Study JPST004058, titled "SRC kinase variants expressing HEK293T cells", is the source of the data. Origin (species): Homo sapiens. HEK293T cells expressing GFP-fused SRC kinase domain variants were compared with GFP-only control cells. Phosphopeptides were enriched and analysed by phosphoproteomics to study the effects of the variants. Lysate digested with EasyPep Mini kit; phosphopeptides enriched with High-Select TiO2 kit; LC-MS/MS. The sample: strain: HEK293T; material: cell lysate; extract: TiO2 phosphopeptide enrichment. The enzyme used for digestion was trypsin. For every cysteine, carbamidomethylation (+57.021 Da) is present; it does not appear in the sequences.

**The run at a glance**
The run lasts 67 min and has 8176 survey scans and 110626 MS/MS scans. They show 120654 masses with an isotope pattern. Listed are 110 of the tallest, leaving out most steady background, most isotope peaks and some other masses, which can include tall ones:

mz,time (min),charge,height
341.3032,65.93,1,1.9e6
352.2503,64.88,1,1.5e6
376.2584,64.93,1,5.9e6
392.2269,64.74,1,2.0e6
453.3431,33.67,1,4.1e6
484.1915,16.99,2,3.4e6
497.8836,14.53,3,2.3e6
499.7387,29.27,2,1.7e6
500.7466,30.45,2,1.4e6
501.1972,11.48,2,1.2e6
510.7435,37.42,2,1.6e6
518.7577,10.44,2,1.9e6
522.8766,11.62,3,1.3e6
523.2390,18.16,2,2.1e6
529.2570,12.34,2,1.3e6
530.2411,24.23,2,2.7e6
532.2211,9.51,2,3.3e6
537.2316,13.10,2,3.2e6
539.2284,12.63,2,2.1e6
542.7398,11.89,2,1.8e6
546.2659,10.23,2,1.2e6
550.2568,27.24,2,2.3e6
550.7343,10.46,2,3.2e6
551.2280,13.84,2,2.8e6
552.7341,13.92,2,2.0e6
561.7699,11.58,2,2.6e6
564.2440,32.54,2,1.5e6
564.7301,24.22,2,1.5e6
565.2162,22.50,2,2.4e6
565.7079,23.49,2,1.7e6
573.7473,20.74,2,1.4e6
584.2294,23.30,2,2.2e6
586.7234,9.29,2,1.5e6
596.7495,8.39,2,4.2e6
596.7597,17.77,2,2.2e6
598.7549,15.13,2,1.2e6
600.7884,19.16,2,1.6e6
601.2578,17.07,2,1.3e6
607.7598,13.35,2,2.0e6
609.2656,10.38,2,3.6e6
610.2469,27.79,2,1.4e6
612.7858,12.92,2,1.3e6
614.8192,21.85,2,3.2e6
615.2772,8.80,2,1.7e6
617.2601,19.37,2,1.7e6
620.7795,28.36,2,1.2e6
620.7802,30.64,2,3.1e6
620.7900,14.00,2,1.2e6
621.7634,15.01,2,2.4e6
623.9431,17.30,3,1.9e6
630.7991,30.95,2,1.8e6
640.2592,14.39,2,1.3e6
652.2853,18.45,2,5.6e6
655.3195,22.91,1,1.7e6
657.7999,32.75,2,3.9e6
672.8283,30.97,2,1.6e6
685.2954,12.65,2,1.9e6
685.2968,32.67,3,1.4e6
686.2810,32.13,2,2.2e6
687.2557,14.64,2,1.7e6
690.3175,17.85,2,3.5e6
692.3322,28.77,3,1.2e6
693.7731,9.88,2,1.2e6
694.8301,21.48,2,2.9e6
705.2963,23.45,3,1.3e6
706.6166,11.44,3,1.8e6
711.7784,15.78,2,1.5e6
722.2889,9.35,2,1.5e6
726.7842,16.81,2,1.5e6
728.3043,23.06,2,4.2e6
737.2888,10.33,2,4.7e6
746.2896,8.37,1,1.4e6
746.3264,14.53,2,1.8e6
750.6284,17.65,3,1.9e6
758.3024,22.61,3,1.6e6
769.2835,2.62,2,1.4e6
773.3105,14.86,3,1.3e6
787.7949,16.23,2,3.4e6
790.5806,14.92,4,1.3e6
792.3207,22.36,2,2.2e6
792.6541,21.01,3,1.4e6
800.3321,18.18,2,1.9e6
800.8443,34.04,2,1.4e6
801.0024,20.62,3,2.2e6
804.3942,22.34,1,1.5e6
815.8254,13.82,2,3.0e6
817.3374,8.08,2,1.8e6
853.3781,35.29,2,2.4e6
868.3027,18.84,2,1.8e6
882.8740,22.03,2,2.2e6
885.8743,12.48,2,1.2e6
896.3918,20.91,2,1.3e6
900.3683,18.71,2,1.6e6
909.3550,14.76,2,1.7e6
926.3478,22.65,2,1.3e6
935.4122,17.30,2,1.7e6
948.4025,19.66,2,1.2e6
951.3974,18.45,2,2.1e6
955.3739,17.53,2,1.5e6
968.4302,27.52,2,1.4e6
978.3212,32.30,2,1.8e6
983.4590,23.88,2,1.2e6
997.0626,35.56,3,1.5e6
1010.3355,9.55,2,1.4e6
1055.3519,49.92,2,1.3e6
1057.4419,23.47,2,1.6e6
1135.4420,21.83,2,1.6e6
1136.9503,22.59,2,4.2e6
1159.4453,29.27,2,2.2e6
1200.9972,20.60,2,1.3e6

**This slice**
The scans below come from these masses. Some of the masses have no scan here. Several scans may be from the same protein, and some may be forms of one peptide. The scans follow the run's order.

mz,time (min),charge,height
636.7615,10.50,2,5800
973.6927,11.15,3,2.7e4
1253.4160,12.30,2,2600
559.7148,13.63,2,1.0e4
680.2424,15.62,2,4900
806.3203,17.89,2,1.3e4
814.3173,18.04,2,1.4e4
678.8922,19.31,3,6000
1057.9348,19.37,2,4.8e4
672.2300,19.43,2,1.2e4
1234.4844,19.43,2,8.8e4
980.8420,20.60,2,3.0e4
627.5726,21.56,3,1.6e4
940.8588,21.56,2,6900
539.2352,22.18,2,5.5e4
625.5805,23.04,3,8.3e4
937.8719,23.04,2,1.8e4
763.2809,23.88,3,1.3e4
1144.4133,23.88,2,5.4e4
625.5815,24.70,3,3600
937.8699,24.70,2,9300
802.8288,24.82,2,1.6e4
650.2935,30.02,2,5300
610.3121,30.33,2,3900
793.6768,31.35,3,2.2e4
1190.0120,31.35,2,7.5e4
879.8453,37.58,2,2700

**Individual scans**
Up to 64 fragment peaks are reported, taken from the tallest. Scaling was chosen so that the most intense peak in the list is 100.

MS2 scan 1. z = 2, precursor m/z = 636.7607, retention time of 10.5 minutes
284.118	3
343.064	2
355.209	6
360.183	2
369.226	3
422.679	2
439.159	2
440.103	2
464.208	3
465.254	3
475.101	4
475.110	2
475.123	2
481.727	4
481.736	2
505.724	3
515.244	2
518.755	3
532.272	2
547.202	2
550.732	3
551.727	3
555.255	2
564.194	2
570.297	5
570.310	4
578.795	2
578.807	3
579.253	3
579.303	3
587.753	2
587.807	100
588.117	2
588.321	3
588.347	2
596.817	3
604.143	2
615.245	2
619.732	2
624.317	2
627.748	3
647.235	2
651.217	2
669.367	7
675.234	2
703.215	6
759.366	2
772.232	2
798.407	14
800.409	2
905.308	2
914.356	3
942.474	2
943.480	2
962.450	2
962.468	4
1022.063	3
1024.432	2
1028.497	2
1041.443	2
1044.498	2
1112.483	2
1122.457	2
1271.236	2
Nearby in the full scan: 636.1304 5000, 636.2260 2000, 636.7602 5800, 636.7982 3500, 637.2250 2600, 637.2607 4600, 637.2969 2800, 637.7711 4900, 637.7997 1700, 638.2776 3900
Annotated peaks: {"355.209": "y3 +AHK", "570.297": "y5 +SQ", "669.367": "y6 +V", "798.407": "y7 +E", "1041.443": "y8 +Y(ph)", "1112.483": "y9 +A", "475.101": "b3 +CAY(ph)", "604.143": "b4 +E", "703.215": "b5 +V", "465.254": "y4-H2O", "1024.432": "y8-NH3", "772.232": "b6-H2O", "627.748": "p-H2O^2"}
What it could be: {"CAY(ph)EVSQAHK": "high, 99%"}
Protein: Syntaxin-binding protein 3 (STXBP3, O00186)

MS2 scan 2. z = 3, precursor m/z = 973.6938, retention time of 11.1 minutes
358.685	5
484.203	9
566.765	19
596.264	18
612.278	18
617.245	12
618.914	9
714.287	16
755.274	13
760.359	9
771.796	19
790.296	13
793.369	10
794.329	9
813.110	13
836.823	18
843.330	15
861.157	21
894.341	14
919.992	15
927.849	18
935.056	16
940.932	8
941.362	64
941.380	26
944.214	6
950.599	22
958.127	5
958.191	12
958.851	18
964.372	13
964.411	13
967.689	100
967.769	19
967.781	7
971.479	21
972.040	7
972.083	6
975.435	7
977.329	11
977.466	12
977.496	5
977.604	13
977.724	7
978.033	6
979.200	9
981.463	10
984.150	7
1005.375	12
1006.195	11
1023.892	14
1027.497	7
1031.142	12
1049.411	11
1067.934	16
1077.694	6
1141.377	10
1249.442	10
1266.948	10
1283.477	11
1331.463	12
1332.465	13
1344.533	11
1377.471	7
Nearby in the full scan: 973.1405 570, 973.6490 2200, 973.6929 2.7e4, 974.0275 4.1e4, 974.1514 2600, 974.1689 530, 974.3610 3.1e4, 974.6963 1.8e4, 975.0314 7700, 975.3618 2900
Annotated peaks: {"714.287": "y12^2", "771.796": "y13^2 +D", "1266.948": "y21^2", "1331.463": "y22^2 +E", "617.245": "b5", "1377.471": "b11", "484.203": "b4-H2O", "967.689": "p-H2O^3"}
What it could be: {"EKEDDEEEEDEDAS(ph)GGDQDQEERR": "low, 60%", "something else": "low, 40%"}
Protein: Double-strand-break repair protein rad21 homolog (RAD21, O60216), if the peptide is right

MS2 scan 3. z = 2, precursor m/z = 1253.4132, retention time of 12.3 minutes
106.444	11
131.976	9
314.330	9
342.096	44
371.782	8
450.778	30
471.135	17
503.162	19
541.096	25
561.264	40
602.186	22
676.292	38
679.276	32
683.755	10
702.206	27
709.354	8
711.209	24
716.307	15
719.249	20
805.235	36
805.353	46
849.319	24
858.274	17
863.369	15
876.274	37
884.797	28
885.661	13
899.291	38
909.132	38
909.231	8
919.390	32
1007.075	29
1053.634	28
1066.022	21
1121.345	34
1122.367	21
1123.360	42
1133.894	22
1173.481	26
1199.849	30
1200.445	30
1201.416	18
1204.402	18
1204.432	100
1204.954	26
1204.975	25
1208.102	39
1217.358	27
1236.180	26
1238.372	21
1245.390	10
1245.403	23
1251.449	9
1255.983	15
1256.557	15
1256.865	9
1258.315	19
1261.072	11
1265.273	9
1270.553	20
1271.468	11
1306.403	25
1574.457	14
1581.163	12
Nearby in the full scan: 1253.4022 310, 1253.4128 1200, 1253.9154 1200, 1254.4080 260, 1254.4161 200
Annotated peaks: {"561.264": "y4", "676.292": "y5 +D", "919.390": "y7 +DQ", "1271.468": "y11", "876.274": "b7", "1306.403": "b11", "1173.481": "y11-H3PO4", "1122.367": "y19-H2O^2", "342.096": "b3-H2O", "471.135": "b4-H2O", "858.274": "b7-H2O", "1217.358": "b10-H2O", "1204.432": "p-H3PO4^2", "503.162": "int DEEE"}
What it could be: {"EDDEEEEDEDAS(ph)GGDQDQEER": "fairly high, 90%"}
Protein: Double-strand-break repair protein rad21 homolog (RAD21, O60216)

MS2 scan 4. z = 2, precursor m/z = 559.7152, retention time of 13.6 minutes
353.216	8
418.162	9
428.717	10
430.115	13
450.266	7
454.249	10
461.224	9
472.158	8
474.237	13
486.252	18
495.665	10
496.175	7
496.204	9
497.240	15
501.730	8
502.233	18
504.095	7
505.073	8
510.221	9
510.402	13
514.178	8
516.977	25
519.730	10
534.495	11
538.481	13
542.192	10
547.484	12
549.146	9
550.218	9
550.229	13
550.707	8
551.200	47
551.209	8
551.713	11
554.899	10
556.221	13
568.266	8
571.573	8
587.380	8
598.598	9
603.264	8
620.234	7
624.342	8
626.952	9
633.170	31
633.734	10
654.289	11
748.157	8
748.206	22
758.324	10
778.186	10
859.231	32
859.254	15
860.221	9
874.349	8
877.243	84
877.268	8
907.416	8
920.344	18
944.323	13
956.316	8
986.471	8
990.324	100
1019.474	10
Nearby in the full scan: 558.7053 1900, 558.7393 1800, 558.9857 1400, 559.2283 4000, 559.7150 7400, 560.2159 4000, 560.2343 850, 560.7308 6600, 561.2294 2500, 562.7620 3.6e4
Annotated peaks: {"633.170": "y3 +Y(ph)Y(ph)K", "748.206": "y4 +D", "877.243": "y5 +E", "990.324": "y6 +L", "495.665": "y6^2", "486.252": "b4", "859.231": "y5-H2O", "860.221": "y5-NH3", "430.115": "y5-H2O^2", "353.216": "b3-H2O", "550.707": "p-H2O^2", "551.200": "p-NH3^2", "551.209": "p-H2O^2 13C", "551.713": "p-H2O^2 13C2"}
What it could be: {"KLEDY(ph)Y(ph)K": "high, 99%"}
Protein: Syntaxin-binding protein 3 (STXBP3, O00186)

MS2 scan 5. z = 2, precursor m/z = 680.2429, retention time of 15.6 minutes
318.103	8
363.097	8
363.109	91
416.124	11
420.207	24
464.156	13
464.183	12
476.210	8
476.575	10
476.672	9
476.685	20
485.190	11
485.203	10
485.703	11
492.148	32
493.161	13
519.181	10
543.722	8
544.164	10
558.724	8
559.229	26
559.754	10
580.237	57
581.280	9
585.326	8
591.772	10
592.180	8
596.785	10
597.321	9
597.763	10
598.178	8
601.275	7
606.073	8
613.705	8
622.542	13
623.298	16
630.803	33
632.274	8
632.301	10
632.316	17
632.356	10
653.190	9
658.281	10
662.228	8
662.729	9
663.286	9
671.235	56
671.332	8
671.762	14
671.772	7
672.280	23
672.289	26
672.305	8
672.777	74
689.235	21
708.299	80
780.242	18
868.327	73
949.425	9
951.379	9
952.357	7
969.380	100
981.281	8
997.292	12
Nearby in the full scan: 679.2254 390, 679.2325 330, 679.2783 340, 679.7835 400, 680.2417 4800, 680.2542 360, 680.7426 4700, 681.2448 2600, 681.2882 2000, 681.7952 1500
Annotated peaks: {"420.207": "y4", "580.237": "y5 +C", "708.299": "y6 +Q", "868.327": "y7 +C", "969.380": "y8 +T", "485.190": "y8^2", "558.724": "y9^2 +F", "492.148": "b3 +Y(ph)FT", "780.242": "b5 +CQ", "997.292": "b7 +CG", "952.357": "y8-NH3", "476.685": "y8-NH3^2", "363.109": "a2", "464.156": "a3", "671.235": "p-H2O^2"}
What it could be: {"Y(ph)FTCQCGSEK": "high, 99%"}
Protein: Histone-lysine N-methyltransferase EHMT2 (EHMT2, Q96KQ7)

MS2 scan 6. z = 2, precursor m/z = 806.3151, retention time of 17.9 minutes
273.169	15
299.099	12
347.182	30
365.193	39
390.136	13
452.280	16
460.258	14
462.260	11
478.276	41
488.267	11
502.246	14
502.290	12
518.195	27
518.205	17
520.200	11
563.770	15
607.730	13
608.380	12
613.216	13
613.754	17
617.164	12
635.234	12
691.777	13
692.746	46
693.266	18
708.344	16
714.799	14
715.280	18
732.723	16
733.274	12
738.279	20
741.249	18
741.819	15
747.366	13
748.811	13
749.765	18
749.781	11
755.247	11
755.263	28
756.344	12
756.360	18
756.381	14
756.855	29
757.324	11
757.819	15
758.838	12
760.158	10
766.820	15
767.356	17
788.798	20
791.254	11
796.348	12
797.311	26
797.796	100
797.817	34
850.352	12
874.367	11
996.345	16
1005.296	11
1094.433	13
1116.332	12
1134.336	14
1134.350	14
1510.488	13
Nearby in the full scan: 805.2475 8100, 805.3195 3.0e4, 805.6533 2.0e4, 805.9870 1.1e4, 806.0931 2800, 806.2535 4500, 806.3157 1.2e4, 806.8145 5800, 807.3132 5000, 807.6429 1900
Annotated peaks: {"390.136": "y2 +Y(ph)K", "518.205": "y3 +Q", "1005.296": "y6 +Y(ph)ED", "1134.336": "y7 +E", "692.746": "y9^2 +HL", "749.765": "y10^2 +N", "365.193": "b3 +INH", "478.276": "b4 +L", "850.352": "b6 +EY(ph)", "1094.433": "b8 +ED", "1116.332": "y7-H2O", "741.249": "y10-NH3^2", "347.182": "b3-H2O", "460.258": "b4-H2O", "757.324": "p-H3PO4^2", "797.311": "p-H2O^2", "797.796": "p-NH3^2", "797.817": "p-H2O^2 13C"}
What it could be: {"INHLEY(ph)EDQY(ph)K": "high, 99%"}
Protein: Double-strand-break repair protein rad21 homolog (RAD21, O60216)

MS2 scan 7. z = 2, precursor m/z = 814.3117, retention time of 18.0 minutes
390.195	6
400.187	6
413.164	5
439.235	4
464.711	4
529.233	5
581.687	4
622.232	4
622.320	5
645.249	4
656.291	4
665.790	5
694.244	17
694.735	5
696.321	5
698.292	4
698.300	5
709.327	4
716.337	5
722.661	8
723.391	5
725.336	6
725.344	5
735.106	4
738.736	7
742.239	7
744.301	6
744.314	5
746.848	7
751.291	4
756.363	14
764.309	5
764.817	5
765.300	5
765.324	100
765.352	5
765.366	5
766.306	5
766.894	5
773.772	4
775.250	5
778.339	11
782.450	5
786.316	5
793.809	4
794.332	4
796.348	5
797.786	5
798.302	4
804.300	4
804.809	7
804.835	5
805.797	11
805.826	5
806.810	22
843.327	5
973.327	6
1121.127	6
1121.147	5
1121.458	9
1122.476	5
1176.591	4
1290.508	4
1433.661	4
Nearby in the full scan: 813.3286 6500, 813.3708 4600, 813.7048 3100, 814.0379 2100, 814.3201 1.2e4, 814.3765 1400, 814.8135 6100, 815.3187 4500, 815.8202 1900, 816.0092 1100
Annotated peaks: {"622.232": "y4", "778.339": "y5 +R", "765.324": "p-H3PO4^2", "805.797": "p-NH3^2"}
What it could be: {"YRGDY(ph)DRFY(ph)GR": "low, 55%", "something else": "low, 45%"}
Protein: Heterogeneous nuclear ribonucleoprotein U-like protein 2 (HNRNPUL2, Q1KMD3), if the peptide is right

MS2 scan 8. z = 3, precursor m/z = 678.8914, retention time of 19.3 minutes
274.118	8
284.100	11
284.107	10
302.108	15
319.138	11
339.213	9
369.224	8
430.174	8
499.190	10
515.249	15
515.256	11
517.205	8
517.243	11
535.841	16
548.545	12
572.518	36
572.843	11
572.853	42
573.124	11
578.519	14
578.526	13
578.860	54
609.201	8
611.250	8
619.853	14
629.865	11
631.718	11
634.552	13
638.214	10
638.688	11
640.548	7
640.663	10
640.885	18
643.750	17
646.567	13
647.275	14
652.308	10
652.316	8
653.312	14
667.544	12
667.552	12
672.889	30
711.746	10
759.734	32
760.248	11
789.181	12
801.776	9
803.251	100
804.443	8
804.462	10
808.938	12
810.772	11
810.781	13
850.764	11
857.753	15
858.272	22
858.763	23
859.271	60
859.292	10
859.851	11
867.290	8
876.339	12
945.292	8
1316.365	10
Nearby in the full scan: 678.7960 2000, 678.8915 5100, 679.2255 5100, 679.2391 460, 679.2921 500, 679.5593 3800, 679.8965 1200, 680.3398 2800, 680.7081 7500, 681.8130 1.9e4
Annotated peaks: {"515.256": "y4", "652.316": "y5 +H", "638.214": "y8^2 +Y(ph)Y(ph)H", "759.734": "y9^2 +Y(ph)", "803.251": "y10^2 +S", "535.841": "y10^3", "867.290": "y11^2 +Q", "578.526": "y11^3", "640.548": "y12^3 +W", "302.108": "b2 +DW", "430.174": "b3 +Q", "517.205": "b4 +S", "760.248": "b5 +Y(ph)", "858.272": "y11-H2O^2", "858.763": "y11-NH3^2", "284.100": "b2-H2O", "499.190": "b4-H2O", "274.118": "a2", "672.889": "p-H2O^3"}
What it could be: {"DWQSY(ph)Y(ph)Y(ph)HHPQDR": "high, 99%"}
Protein: Heterogeneous nuclear ribonucleoprotein U-like protein 2 (HNRNPUL2, Q1KMD3)

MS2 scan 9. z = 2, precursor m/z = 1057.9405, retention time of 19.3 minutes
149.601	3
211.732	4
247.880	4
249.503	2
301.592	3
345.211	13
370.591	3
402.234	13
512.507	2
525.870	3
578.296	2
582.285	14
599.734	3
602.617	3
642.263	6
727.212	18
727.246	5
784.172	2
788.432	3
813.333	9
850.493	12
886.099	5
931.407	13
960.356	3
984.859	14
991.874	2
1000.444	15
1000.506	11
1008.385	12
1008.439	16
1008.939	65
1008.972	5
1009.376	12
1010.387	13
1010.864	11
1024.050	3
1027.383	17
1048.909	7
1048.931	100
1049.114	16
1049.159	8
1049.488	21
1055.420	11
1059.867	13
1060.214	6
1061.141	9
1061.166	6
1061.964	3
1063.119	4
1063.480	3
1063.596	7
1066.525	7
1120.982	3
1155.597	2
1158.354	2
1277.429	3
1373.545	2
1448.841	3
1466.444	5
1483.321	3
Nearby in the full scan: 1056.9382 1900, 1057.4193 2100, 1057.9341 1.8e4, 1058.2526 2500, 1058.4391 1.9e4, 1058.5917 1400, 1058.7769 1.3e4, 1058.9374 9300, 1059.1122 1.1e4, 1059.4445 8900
Annotated peaks: {"345.211": "y3 +PTK", "402.234": "y4 +G", "1055.420": "y9", "931.407": "b8", "1008.939": "p-H3PO4^2", "1048.931": "p-H2O^2"}
What it could be: {"ESEDDLNKES(ph)EEEVGPTK": "low, 60%", "something else": "low, 40%"}
Protein: 17S U2 SnRNP complex component HTATSF1 (HTATSF1, O43719), if the peptide is right

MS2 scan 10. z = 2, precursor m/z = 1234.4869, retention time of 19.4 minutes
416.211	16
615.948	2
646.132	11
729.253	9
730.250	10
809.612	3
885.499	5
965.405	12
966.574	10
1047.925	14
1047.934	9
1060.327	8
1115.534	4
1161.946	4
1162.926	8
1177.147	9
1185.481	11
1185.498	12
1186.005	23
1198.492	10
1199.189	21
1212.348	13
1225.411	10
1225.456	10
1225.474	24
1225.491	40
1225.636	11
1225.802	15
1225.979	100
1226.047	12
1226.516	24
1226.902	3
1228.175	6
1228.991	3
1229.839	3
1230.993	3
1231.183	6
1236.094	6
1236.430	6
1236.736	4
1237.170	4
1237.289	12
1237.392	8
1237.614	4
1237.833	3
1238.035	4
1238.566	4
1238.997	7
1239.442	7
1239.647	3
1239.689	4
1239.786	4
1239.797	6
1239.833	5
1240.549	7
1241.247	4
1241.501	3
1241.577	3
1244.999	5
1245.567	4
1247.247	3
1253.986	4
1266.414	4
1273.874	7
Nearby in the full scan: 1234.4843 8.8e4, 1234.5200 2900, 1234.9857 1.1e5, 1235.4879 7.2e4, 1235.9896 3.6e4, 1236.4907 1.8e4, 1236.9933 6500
Annotated peaks: {"416.211": "y4", "965.405": "y9", "1047.925": "y19^2", "729.253": "b6", "1185.498": "p-H3PO4^2", "1225.474": "p-H2O^2", "1225.979": "p-NH3^2", "1186.005": "p-H3PO4^2 13C"}
What it could be: {"EEDEPEERSGDETPGS(ph)EVPGDK": "low, 45%", "EEDEPEERS(ph)GDETPGSEVPGDK": "very low, 10%", "EEDEPEERSGDET(ph)PGSEVPGDK": "very low, 5%", "something else": "low, 40%"}
Protein: Heterogeneous nuclear ribonucleoprotein U-like protein 2 (HNRNPUL2, Q1KMD3), if the peptide is right

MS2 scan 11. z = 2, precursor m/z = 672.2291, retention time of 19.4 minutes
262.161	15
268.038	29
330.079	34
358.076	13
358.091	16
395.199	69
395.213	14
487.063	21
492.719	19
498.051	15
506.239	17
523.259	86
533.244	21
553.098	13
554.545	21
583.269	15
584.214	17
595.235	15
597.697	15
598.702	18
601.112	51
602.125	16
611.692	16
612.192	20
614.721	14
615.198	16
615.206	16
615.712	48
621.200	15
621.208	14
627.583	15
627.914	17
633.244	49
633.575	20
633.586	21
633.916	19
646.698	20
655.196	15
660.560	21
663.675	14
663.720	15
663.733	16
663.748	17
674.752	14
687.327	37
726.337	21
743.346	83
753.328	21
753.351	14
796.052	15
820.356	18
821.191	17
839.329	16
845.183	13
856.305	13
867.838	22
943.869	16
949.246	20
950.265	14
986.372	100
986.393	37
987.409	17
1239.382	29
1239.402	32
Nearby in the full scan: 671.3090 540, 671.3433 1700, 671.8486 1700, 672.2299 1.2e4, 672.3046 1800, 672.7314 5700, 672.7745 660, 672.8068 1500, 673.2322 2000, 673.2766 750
Annotated peaks: {"395.199": "y3 +GYR", "523.259": "y4 +Q", "743.346": "y6 +GY", "986.372": "y7 +Y(ph)", "615.206": "y8^2 +Y(ph)", "358.076": "b2 +NY(ph)", "601.112": "b3 +Y(ph)", "821.191": "b5 +GY", "949.246": "b6 +Q", "506.239": "y4-NH3", "330.079": "a2", "663.720": "p-NH3^2"}
What it could be: {"NY(ph)Y(ph)GYQGYR": "high, 99%"}
Protein: Heterogeneous nuclear ribonucleoprotein U-like protein 2 (HNRNPUL2, Q1KMD3)

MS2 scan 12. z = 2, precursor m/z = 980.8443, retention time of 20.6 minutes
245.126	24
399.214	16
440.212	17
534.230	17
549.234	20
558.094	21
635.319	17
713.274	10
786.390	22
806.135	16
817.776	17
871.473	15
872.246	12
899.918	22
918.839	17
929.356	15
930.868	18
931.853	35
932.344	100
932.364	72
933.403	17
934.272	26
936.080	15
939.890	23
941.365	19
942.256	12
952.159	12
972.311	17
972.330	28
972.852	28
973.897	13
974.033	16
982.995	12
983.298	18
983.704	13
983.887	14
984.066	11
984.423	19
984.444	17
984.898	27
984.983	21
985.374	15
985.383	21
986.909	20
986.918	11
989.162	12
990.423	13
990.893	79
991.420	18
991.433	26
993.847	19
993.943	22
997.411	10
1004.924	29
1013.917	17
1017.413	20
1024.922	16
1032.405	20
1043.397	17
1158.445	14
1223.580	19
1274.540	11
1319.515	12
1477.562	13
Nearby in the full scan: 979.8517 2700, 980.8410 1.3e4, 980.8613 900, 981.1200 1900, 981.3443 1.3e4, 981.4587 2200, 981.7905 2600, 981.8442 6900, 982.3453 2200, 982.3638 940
Annotated peaks: no ion series assigned
What it could be: not identified

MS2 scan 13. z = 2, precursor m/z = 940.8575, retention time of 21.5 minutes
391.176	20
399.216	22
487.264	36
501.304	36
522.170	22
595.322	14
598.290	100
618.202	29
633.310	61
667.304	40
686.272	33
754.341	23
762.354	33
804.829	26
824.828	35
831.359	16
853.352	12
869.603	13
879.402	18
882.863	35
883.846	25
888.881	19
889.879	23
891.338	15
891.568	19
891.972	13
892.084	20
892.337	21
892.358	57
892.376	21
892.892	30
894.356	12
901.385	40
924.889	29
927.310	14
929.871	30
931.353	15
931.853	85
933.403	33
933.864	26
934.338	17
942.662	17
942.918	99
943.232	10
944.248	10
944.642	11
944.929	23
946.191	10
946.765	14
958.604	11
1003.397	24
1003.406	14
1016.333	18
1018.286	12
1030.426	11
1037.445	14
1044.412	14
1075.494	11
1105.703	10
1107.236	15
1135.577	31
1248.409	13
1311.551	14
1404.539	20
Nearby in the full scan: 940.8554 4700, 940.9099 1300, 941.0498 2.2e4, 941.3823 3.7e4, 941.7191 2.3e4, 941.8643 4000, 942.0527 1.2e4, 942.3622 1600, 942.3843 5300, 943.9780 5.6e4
Annotated peaks: {"399.216": "y3 +HSR", "633.310": "y5 +AY", "762.354": "y6 +E", "1248.409": "b8", "931.853": "p-H2O^2"}
What it could be: {"AY(ph)Y(ph)EFREEAYHSR": "fairly high, 90%"}
Protein: Heterogeneous nuclear ribonucleoprotein U-like protein 2 (HNRNPUL2, Q1KMD3)

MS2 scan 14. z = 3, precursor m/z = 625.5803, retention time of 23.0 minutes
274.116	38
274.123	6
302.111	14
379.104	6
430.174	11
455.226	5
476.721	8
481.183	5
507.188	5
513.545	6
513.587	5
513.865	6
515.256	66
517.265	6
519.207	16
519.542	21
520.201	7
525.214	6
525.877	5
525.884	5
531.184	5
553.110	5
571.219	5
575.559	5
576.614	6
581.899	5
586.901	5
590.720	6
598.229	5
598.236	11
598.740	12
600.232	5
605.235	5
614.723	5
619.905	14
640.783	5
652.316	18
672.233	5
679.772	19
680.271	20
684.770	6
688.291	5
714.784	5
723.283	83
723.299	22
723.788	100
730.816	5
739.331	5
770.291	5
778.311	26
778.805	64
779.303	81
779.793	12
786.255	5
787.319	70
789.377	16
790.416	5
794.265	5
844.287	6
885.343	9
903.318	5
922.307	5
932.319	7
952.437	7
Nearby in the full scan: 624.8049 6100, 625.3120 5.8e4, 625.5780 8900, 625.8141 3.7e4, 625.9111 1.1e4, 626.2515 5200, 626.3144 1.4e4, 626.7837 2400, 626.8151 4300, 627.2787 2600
Compared with scan 8, this peptide measures about 159.93 Da lighter. Shared peaks include scan 8's b2, b3, y4 and y5. Shifted by that mass, divided by the ion's charge: that scan's y9^2 to 679.772, y10^2 to 723.283, y11^2 to 787.319, y11^3 to 525.214.
Annotated peaks: {"515.256": "y4", "652.316": "y5 +H", "789.377": "y6 +H", "952.437": "y7 +Y", "476.721": "y7^2", "598.236": "y8^2 +Y(ph)", "679.772": "y9^2 +Y", "723.283": "y10^2 +S", "787.319": "y11^2 +Q", "525.214": "y11^3", "302.111": "b2 +DW", "430.174": "b3 +Q", "680.271": "b5 +SY", "714.784": "y10-NH3^2", "778.311": "y11-H2O^2", "778.805": "y11-NH3^2", "672.233": "b9-NH3^2", "274.116": "a2", "619.905": "p-NH3^3", "598.740": "y8^2 13C", "723.788": "y10^2 13C", "779.303": "y11-NH3^2 13C"}
What it could be: {"DWQSYY(ph)YHHPQDR": "fairly high, 90%", "DWQSY(ph)YYHHPQDR": "very low, 5%"}
Protein: Heterogeneous nuclear ribonucleoprotein U-like protein 2 (HNRNPUL2, Q1KMD3)

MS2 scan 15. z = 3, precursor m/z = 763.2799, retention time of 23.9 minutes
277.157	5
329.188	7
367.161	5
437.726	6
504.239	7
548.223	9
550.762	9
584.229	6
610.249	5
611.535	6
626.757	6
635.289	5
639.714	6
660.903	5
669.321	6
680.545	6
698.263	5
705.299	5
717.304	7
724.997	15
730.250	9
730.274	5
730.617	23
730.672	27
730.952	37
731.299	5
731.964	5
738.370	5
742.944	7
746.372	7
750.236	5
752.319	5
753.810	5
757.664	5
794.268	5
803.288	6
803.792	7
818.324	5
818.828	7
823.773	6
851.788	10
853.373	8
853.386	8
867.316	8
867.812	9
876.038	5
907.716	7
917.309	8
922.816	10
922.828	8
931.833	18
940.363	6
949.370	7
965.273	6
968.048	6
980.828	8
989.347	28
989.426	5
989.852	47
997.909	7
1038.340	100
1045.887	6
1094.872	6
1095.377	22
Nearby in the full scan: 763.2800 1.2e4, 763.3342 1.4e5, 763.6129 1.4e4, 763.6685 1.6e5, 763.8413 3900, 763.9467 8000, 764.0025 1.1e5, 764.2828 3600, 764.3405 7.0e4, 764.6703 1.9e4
Annotated peaks: {"851.788": "y13^2", "980.828": "y15^2 +EE", "1038.340": "y16^2 +D", "1094.872": "y17^2 +L", "548.223": "b9^2", "867.316": "y14-H3PO4^2", "931.833": "y15-H3PO4^2", "989.347": "y16-H3PO4^2", "1045.887": "y17-H3PO4^2", "730.617": "p-H3PO4^3", "730.952": "p-H3PO4^3 13C", "867.812": "y14-H3PO4^2 13C", "989.852": "y16-H3PO4^2 13C"}
What it could be: {"VLDEEGS(ph)EREFDEDS(ph)DEK": "fairly high, 90%"}
Protein: 17S U2 SnRNP complex component HTATSF1 (HTATSF1, O43719)

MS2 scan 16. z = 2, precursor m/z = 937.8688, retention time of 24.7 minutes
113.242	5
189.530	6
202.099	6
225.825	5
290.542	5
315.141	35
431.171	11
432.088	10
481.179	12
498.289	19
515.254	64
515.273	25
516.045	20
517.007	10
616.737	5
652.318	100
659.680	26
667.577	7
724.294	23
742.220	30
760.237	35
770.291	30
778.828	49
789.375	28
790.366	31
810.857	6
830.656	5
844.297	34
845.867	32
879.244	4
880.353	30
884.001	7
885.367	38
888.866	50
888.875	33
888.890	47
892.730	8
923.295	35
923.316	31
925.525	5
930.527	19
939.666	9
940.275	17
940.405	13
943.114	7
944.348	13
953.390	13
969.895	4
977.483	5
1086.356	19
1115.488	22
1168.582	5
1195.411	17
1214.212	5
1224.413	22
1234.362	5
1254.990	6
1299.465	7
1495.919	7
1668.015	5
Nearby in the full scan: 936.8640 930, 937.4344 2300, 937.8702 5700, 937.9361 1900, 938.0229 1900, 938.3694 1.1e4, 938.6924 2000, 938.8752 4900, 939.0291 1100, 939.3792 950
The same neutral mass as scan 14, at another charge, but 2 min later. A modification may sit on another residue here, which would move the fragments between the two sites. Recurring here: scan 14's y4, y5 and y6.
Annotated peaks: {"515.254": "y4", "652.318": "y5 +H", "789.375": "y6 +H", "1115.488": "y8 +YY", "880.353": "y12^2", "760.237": "b5", "923.295": "b6 +Y", "1086.356": "b7 +Y", "742.220": "b5-H2O", "888.875": "p-H3PO4^2"}
What it could be: {"DWQSY(ph)YYHHPQDR": "high, 98%"}
Protein: Heterogeneous nuclear ribonucleoprotein U-like protein 2 (HNRNPUL2, Q1KMD3)

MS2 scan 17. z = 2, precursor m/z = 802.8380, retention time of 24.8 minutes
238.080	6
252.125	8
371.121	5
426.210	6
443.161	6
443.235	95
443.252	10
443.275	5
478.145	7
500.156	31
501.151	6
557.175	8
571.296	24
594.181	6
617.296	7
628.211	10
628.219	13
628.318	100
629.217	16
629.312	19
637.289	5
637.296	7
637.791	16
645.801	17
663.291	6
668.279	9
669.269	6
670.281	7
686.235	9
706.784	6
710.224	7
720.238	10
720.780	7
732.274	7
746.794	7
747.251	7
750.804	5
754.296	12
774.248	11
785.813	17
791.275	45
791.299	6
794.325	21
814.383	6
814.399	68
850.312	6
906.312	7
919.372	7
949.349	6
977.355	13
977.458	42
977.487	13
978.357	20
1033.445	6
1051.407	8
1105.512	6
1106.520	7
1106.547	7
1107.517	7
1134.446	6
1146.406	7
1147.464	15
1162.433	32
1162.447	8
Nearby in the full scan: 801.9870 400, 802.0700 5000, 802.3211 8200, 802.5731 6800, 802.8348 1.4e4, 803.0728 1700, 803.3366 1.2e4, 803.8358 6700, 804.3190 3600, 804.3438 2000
Annotated peaks: {"443.235": "y4", "571.296": "y5 +Q", "628.318": "y6 +G", "814.399": "y7 +W", "977.458": "y8 +Y", "1105.512": "y9 +Q", "617.296": "y10^2 +Q", "645.801": "y11^2 +G", "500.156": "b4", "628.211": "b5 +Q", "791.275": "b6 +Y", "977.355": "b7 +W", "1162.433": "b9 +GQ", "426.210": "y4-NH3", "637.289": "y11-NH3^2", "774.248": "b6-NH3", "1134.446": "a9", "794.325": "p-NH3^2", "557.175": "int Y(ph)GQQ", "1106.520": "y9 13C", "1107.517": "y9 13C2"}
What it could be: {"AY(ph)GQQYWGQPGNR": "high, 99%"}
Protein: Heterogeneous nuclear ribonucleoprotein U-like protein 2 (HNRNPUL2, Q1KMD3)

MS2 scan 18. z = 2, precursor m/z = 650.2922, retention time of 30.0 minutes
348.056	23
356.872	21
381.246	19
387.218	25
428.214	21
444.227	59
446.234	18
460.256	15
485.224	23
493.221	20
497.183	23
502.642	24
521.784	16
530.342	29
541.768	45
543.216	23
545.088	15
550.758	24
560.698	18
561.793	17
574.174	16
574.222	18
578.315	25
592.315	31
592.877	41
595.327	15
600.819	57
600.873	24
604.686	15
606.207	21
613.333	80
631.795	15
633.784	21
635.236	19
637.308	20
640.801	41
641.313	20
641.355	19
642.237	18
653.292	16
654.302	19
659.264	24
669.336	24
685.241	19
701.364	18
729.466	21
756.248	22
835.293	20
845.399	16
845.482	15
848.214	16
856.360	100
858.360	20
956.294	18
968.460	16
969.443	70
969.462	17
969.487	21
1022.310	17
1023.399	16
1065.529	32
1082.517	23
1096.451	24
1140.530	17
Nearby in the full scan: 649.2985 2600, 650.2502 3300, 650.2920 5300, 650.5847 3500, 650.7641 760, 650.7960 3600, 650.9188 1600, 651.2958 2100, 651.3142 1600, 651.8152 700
Annotated peaks: {"613.333": "y7", "856.360": "y8 +Y(ph)", "969.443": "y9 +L", "485.224": "y9^2", "1082.517": "y10 +L", "541.768": "y10^2", "444.227": "b4", "1096.451": "b10"}
What it could be: {"GCLLY(ph)GPPGTGK": "fairly high, 90%"}
Protein: 26S proteasome regulatory subunit 10B (PSMC6, P62333)

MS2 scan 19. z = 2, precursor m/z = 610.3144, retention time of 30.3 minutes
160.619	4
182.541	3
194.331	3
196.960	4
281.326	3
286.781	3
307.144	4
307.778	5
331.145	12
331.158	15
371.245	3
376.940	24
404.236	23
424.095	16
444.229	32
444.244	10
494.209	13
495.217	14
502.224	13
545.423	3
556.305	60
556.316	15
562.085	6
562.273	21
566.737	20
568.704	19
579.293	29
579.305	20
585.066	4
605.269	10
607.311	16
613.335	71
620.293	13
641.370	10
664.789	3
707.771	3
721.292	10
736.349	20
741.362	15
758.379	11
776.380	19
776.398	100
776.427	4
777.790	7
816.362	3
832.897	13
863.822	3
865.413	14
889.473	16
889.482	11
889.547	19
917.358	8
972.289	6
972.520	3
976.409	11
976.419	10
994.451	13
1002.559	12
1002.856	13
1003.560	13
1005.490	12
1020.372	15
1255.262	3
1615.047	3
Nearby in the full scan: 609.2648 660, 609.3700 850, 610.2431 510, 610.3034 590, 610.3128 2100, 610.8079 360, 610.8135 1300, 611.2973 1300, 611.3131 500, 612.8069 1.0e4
Compared with scan 18, the neutral mass is about 79.96 Da lighter. The peaks in common include that scan's b4 and y7. Shifted by that mass: scan 18's y8 to 776.398, y9 to 889.482, y10 to 1002.559.
Annotated peaks: {"556.305": "y6", "613.335": "y7 +G", "776.398": "y8 +Y", "889.482": "y9 +L", "1002.559": "y10 +L", "331.145": "b3 +GCL", "444.229": "b4 +L", "758.379": "y8-H2O", "1003.560": "y10 13C"}
What it could be: {"GCLLYGPPGTGK": "fairly high, 90%"}
Protein: 26S proteasome regulatory subunit 10B (PSMC6, P62333)

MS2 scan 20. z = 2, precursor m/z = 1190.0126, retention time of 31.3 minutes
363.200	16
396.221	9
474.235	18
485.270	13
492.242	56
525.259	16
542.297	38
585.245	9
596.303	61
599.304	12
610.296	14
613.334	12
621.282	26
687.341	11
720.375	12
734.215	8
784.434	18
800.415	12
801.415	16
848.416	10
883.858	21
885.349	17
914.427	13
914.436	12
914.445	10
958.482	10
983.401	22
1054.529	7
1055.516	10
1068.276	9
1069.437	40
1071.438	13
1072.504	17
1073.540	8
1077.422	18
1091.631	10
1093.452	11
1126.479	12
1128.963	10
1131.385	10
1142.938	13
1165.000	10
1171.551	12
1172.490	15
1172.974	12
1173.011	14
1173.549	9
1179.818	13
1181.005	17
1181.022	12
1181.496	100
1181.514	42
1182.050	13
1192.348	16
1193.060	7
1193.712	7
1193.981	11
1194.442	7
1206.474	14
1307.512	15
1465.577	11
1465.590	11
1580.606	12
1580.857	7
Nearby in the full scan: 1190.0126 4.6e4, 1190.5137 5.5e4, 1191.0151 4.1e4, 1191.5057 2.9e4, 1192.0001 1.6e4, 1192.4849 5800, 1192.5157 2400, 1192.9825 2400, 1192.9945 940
Annotated peaks: {"363.200": "y3 +TSR", "492.242": "y4 +E", "621.282": "y5 +E", "848.416": "y7 +QV", "1206.474": "y9 +DY(ph)", "1307.512": "y10 +T", "1465.590": "y12 +GT", "1580.606": "y13 +D", "883.858": "y14^2 +W", "983.401": "y16^2 +QA", "1069.437": "y18^2 +TA", "542.297": "b5", "613.334": "b6 +A", "914.436": "b8 +WD", "1072.504": "b10 +GT", "1173.549": "b11 +T", "474.235": "y4-H2O", "396.221": "b4-H2O", "525.259": "b5-NH3", "596.303": "b6-NH3", "1181.005": "p-H2O^2", "1181.496": "p-NH3^2", "1181.514": "p-H2O^2 13C"}
What it could be: {"QITAQAWDGTTDY(ph)QVEETSR": "high, 98%"}
Protein: 17S U2 SnRNP complex component HTATSF1 (HTATSF1, O43719)

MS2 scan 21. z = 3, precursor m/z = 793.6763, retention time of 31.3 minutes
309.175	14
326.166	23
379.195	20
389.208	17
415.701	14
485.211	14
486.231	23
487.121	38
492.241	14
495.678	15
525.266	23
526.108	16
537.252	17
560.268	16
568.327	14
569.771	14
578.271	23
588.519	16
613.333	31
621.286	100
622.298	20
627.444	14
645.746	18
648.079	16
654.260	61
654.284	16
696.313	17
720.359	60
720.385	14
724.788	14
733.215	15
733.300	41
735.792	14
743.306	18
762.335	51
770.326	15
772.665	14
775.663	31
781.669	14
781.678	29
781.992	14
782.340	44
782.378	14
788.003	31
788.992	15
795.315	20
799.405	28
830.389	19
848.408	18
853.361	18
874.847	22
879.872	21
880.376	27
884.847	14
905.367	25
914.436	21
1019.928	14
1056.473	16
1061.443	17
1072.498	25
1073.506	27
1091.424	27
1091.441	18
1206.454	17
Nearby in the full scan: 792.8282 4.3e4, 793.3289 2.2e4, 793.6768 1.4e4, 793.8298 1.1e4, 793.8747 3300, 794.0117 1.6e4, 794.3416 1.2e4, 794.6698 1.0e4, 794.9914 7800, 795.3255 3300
Same neutral mass as scan 20, at another charge and at about the same time. Shared peaks include scan 20's b6, b8, b10, y4, y5, y7 and y9.
Annotated peaks: {"492.241": "y4", "621.286": "y5 +E", "720.359": "y6 +V", "848.408": "y7 +Q", "1091.441": "y8 +Y(ph)", "1206.454": "y9 +D", "654.260": "y10^2 +T", "733.300": "y12^2 +GT", "613.333": "b6", "799.405": "b7 +W", "914.436": "b8 +D", "1072.498": "b10 +GT", "830.389": "y7-H2O", "415.701": "y7-H2O^2", "645.746": "y10-NH3^2", "724.788": "y12-NH3^2", "874.847": "y14-H2O^2", "326.166": "b3-NH3", "525.266": "b5-NH3", "782.378": "b7-NH3", "788.003": "p-NH3^3", "487.121": "int DY(ph)Q", "1073.506": "b10 13C"}
What it could be: {"QITAQAWDGTTDY(ph)QVEETSR": "high, 99%"}
Protein: 17S U2 SnRNP complex component HTATSF1 (HTATSF1, O43719)

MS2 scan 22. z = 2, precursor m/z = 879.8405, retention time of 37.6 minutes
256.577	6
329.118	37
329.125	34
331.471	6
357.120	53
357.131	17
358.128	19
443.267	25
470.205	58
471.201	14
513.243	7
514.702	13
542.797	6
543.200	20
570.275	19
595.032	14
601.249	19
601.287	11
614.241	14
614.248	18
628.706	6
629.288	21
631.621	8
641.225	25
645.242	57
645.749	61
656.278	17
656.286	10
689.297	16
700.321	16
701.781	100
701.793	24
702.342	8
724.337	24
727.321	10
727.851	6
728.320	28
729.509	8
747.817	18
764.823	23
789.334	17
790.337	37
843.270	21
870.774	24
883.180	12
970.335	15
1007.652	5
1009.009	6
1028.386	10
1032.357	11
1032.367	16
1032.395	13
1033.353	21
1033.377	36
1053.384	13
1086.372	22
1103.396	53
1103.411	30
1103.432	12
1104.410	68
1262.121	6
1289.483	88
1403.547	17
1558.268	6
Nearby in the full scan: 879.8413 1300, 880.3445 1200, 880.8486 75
Annotated peaks: {"601.249": "y5", "789.334": "y7 +TS", "1032.367": "y8 +Y(ph)", "1103.411": "y9 +A", "1289.483": "y10 +W", "645.242": "y10^2", "701.793": "y11^2 +L", "357.120": "b2 +Y(ph)L", "470.205": "b3 +L", "656.286": "b4 +W", "727.321": "b5 +A", "970.335": "b6 +Y(ph)", "1086.372": "y9-NH3", "543.200": "y9-H2O^2", "1053.384": "b7-H2O", "329.125": "a2", "614.241": "int LWAY(ph)", "645.749": "y10^2 13C"}
What it could be: {"Y(ph)LLWAY(ph)TSSHDDK": "high, 99%"}
Protein: UPF0711 protein C18orf21 (C18orf21, Q32NC0)

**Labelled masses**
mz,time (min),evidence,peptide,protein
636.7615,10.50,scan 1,CAY(ph)EVSQAHK,STXBP3
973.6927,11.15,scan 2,EKEDDEEEEDEDAS(ph)GGDQDQEERR (uncertain),"RAD21, if the peptide is right"
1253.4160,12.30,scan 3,EDDEEEEDEDAS(ph)GGDQDQEER,RAD21
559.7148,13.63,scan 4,KLEDY(ph)Y(ph)K,STXBP3
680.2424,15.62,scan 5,Y(ph)FTCQCGSEK,EHMT2
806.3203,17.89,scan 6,INHLEY(ph)EDQY(ph)K,RAD21
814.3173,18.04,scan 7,YRGDY(ph)DRFY(ph)GR (uncertain),"HNRNPUL2, if the peptide is right"
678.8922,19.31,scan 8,DWQSY(ph)Y(ph)Y(ph)HHPQDR,HNRNPUL2
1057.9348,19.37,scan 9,ESEDDLNKES(ph)EEEVGPTK (uncertain),"HTATSF1, if the peptide is right"
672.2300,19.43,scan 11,NY(ph)Y(ph)GYQGYR,HNRNPUL2
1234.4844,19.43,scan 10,EEDEPEERSGDETPGS(ph)EVPGDK (only a guess),"HNRNPUL2, if the peptide is right"
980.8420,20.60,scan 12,no label,-
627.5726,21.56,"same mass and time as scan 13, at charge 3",AY(ph)Y(ph)EFREEAYHSR,HNRNPUL2
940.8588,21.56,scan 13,AY(ph)Y(ph)EFREEAYHSR,HNRNPUL2
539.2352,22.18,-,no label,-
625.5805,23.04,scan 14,DWQSYY(ph)YHHPQDR (site uncertain),HNRNPUL2
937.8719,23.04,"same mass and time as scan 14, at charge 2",DWQSYY(ph)YHHPQDR (site uncertain),HNRNPUL2
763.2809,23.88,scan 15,VLDEEGS(ph)EREFDEDS(ph)DEK,HTATSF1
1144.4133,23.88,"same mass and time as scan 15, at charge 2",VLDEEGS(ph)EREFDEDS(ph)DEK,HTATSF1
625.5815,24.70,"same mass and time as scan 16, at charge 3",DWQSY(ph)YYHHPQDR,HNRNPUL2
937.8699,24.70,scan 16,DWQSY(ph)YYHHPQDR,HNRNPUL2
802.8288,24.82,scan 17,AY(ph)GQQYWGQPGNR,HNRNPUL2
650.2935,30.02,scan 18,GCLLY(ph)GPPGTGK,PSMC6
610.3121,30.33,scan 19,GCLLYGPPGTGK,PSMC6
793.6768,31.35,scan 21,QITAQAWDGTTDY(ph)QVEETSR,HTATSF1
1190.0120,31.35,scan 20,QITAQAWDGTTDY(ph)QVEETSR,HTATSF1
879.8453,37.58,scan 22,Y(ph)LLWAY(ph)TSSHDDK,C18orf21

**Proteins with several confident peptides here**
- Scans 1 and 4: 2 peptides of Syntaxin-binding protein 3 (STXBP3, O00186). These scans cover residues 214-220 and 546-555 of its 592 residues.
- Scans 3 and 6: 2 peptides of Double-strand-break repair protein rad21 homolog (RAD21, O60216). These scans cover residues 206-216 and 534-554 of its 631 residues. Scan 2 may belong here too.
- Scans 8, 11, 13, 14, 16 and 17: 4 peptides of Heterogeneous nuclear ribonucleoprotein U-like protein 2 (HNRNPUL2, Q1KMD3). These scans cover residues 213-225, 672-684, 721-733 and 739-747 of its 747 residues. Scans 7 and 10 may belong here too.
- Scans 15, 20 and 21: 2 peptides of 17S U2 SnRNP complex component HTATSF1 (HTATSF1, O43719). These scans cover residues 341-360 and 610-627 of its 755 residues. Scan 9 may belong here too.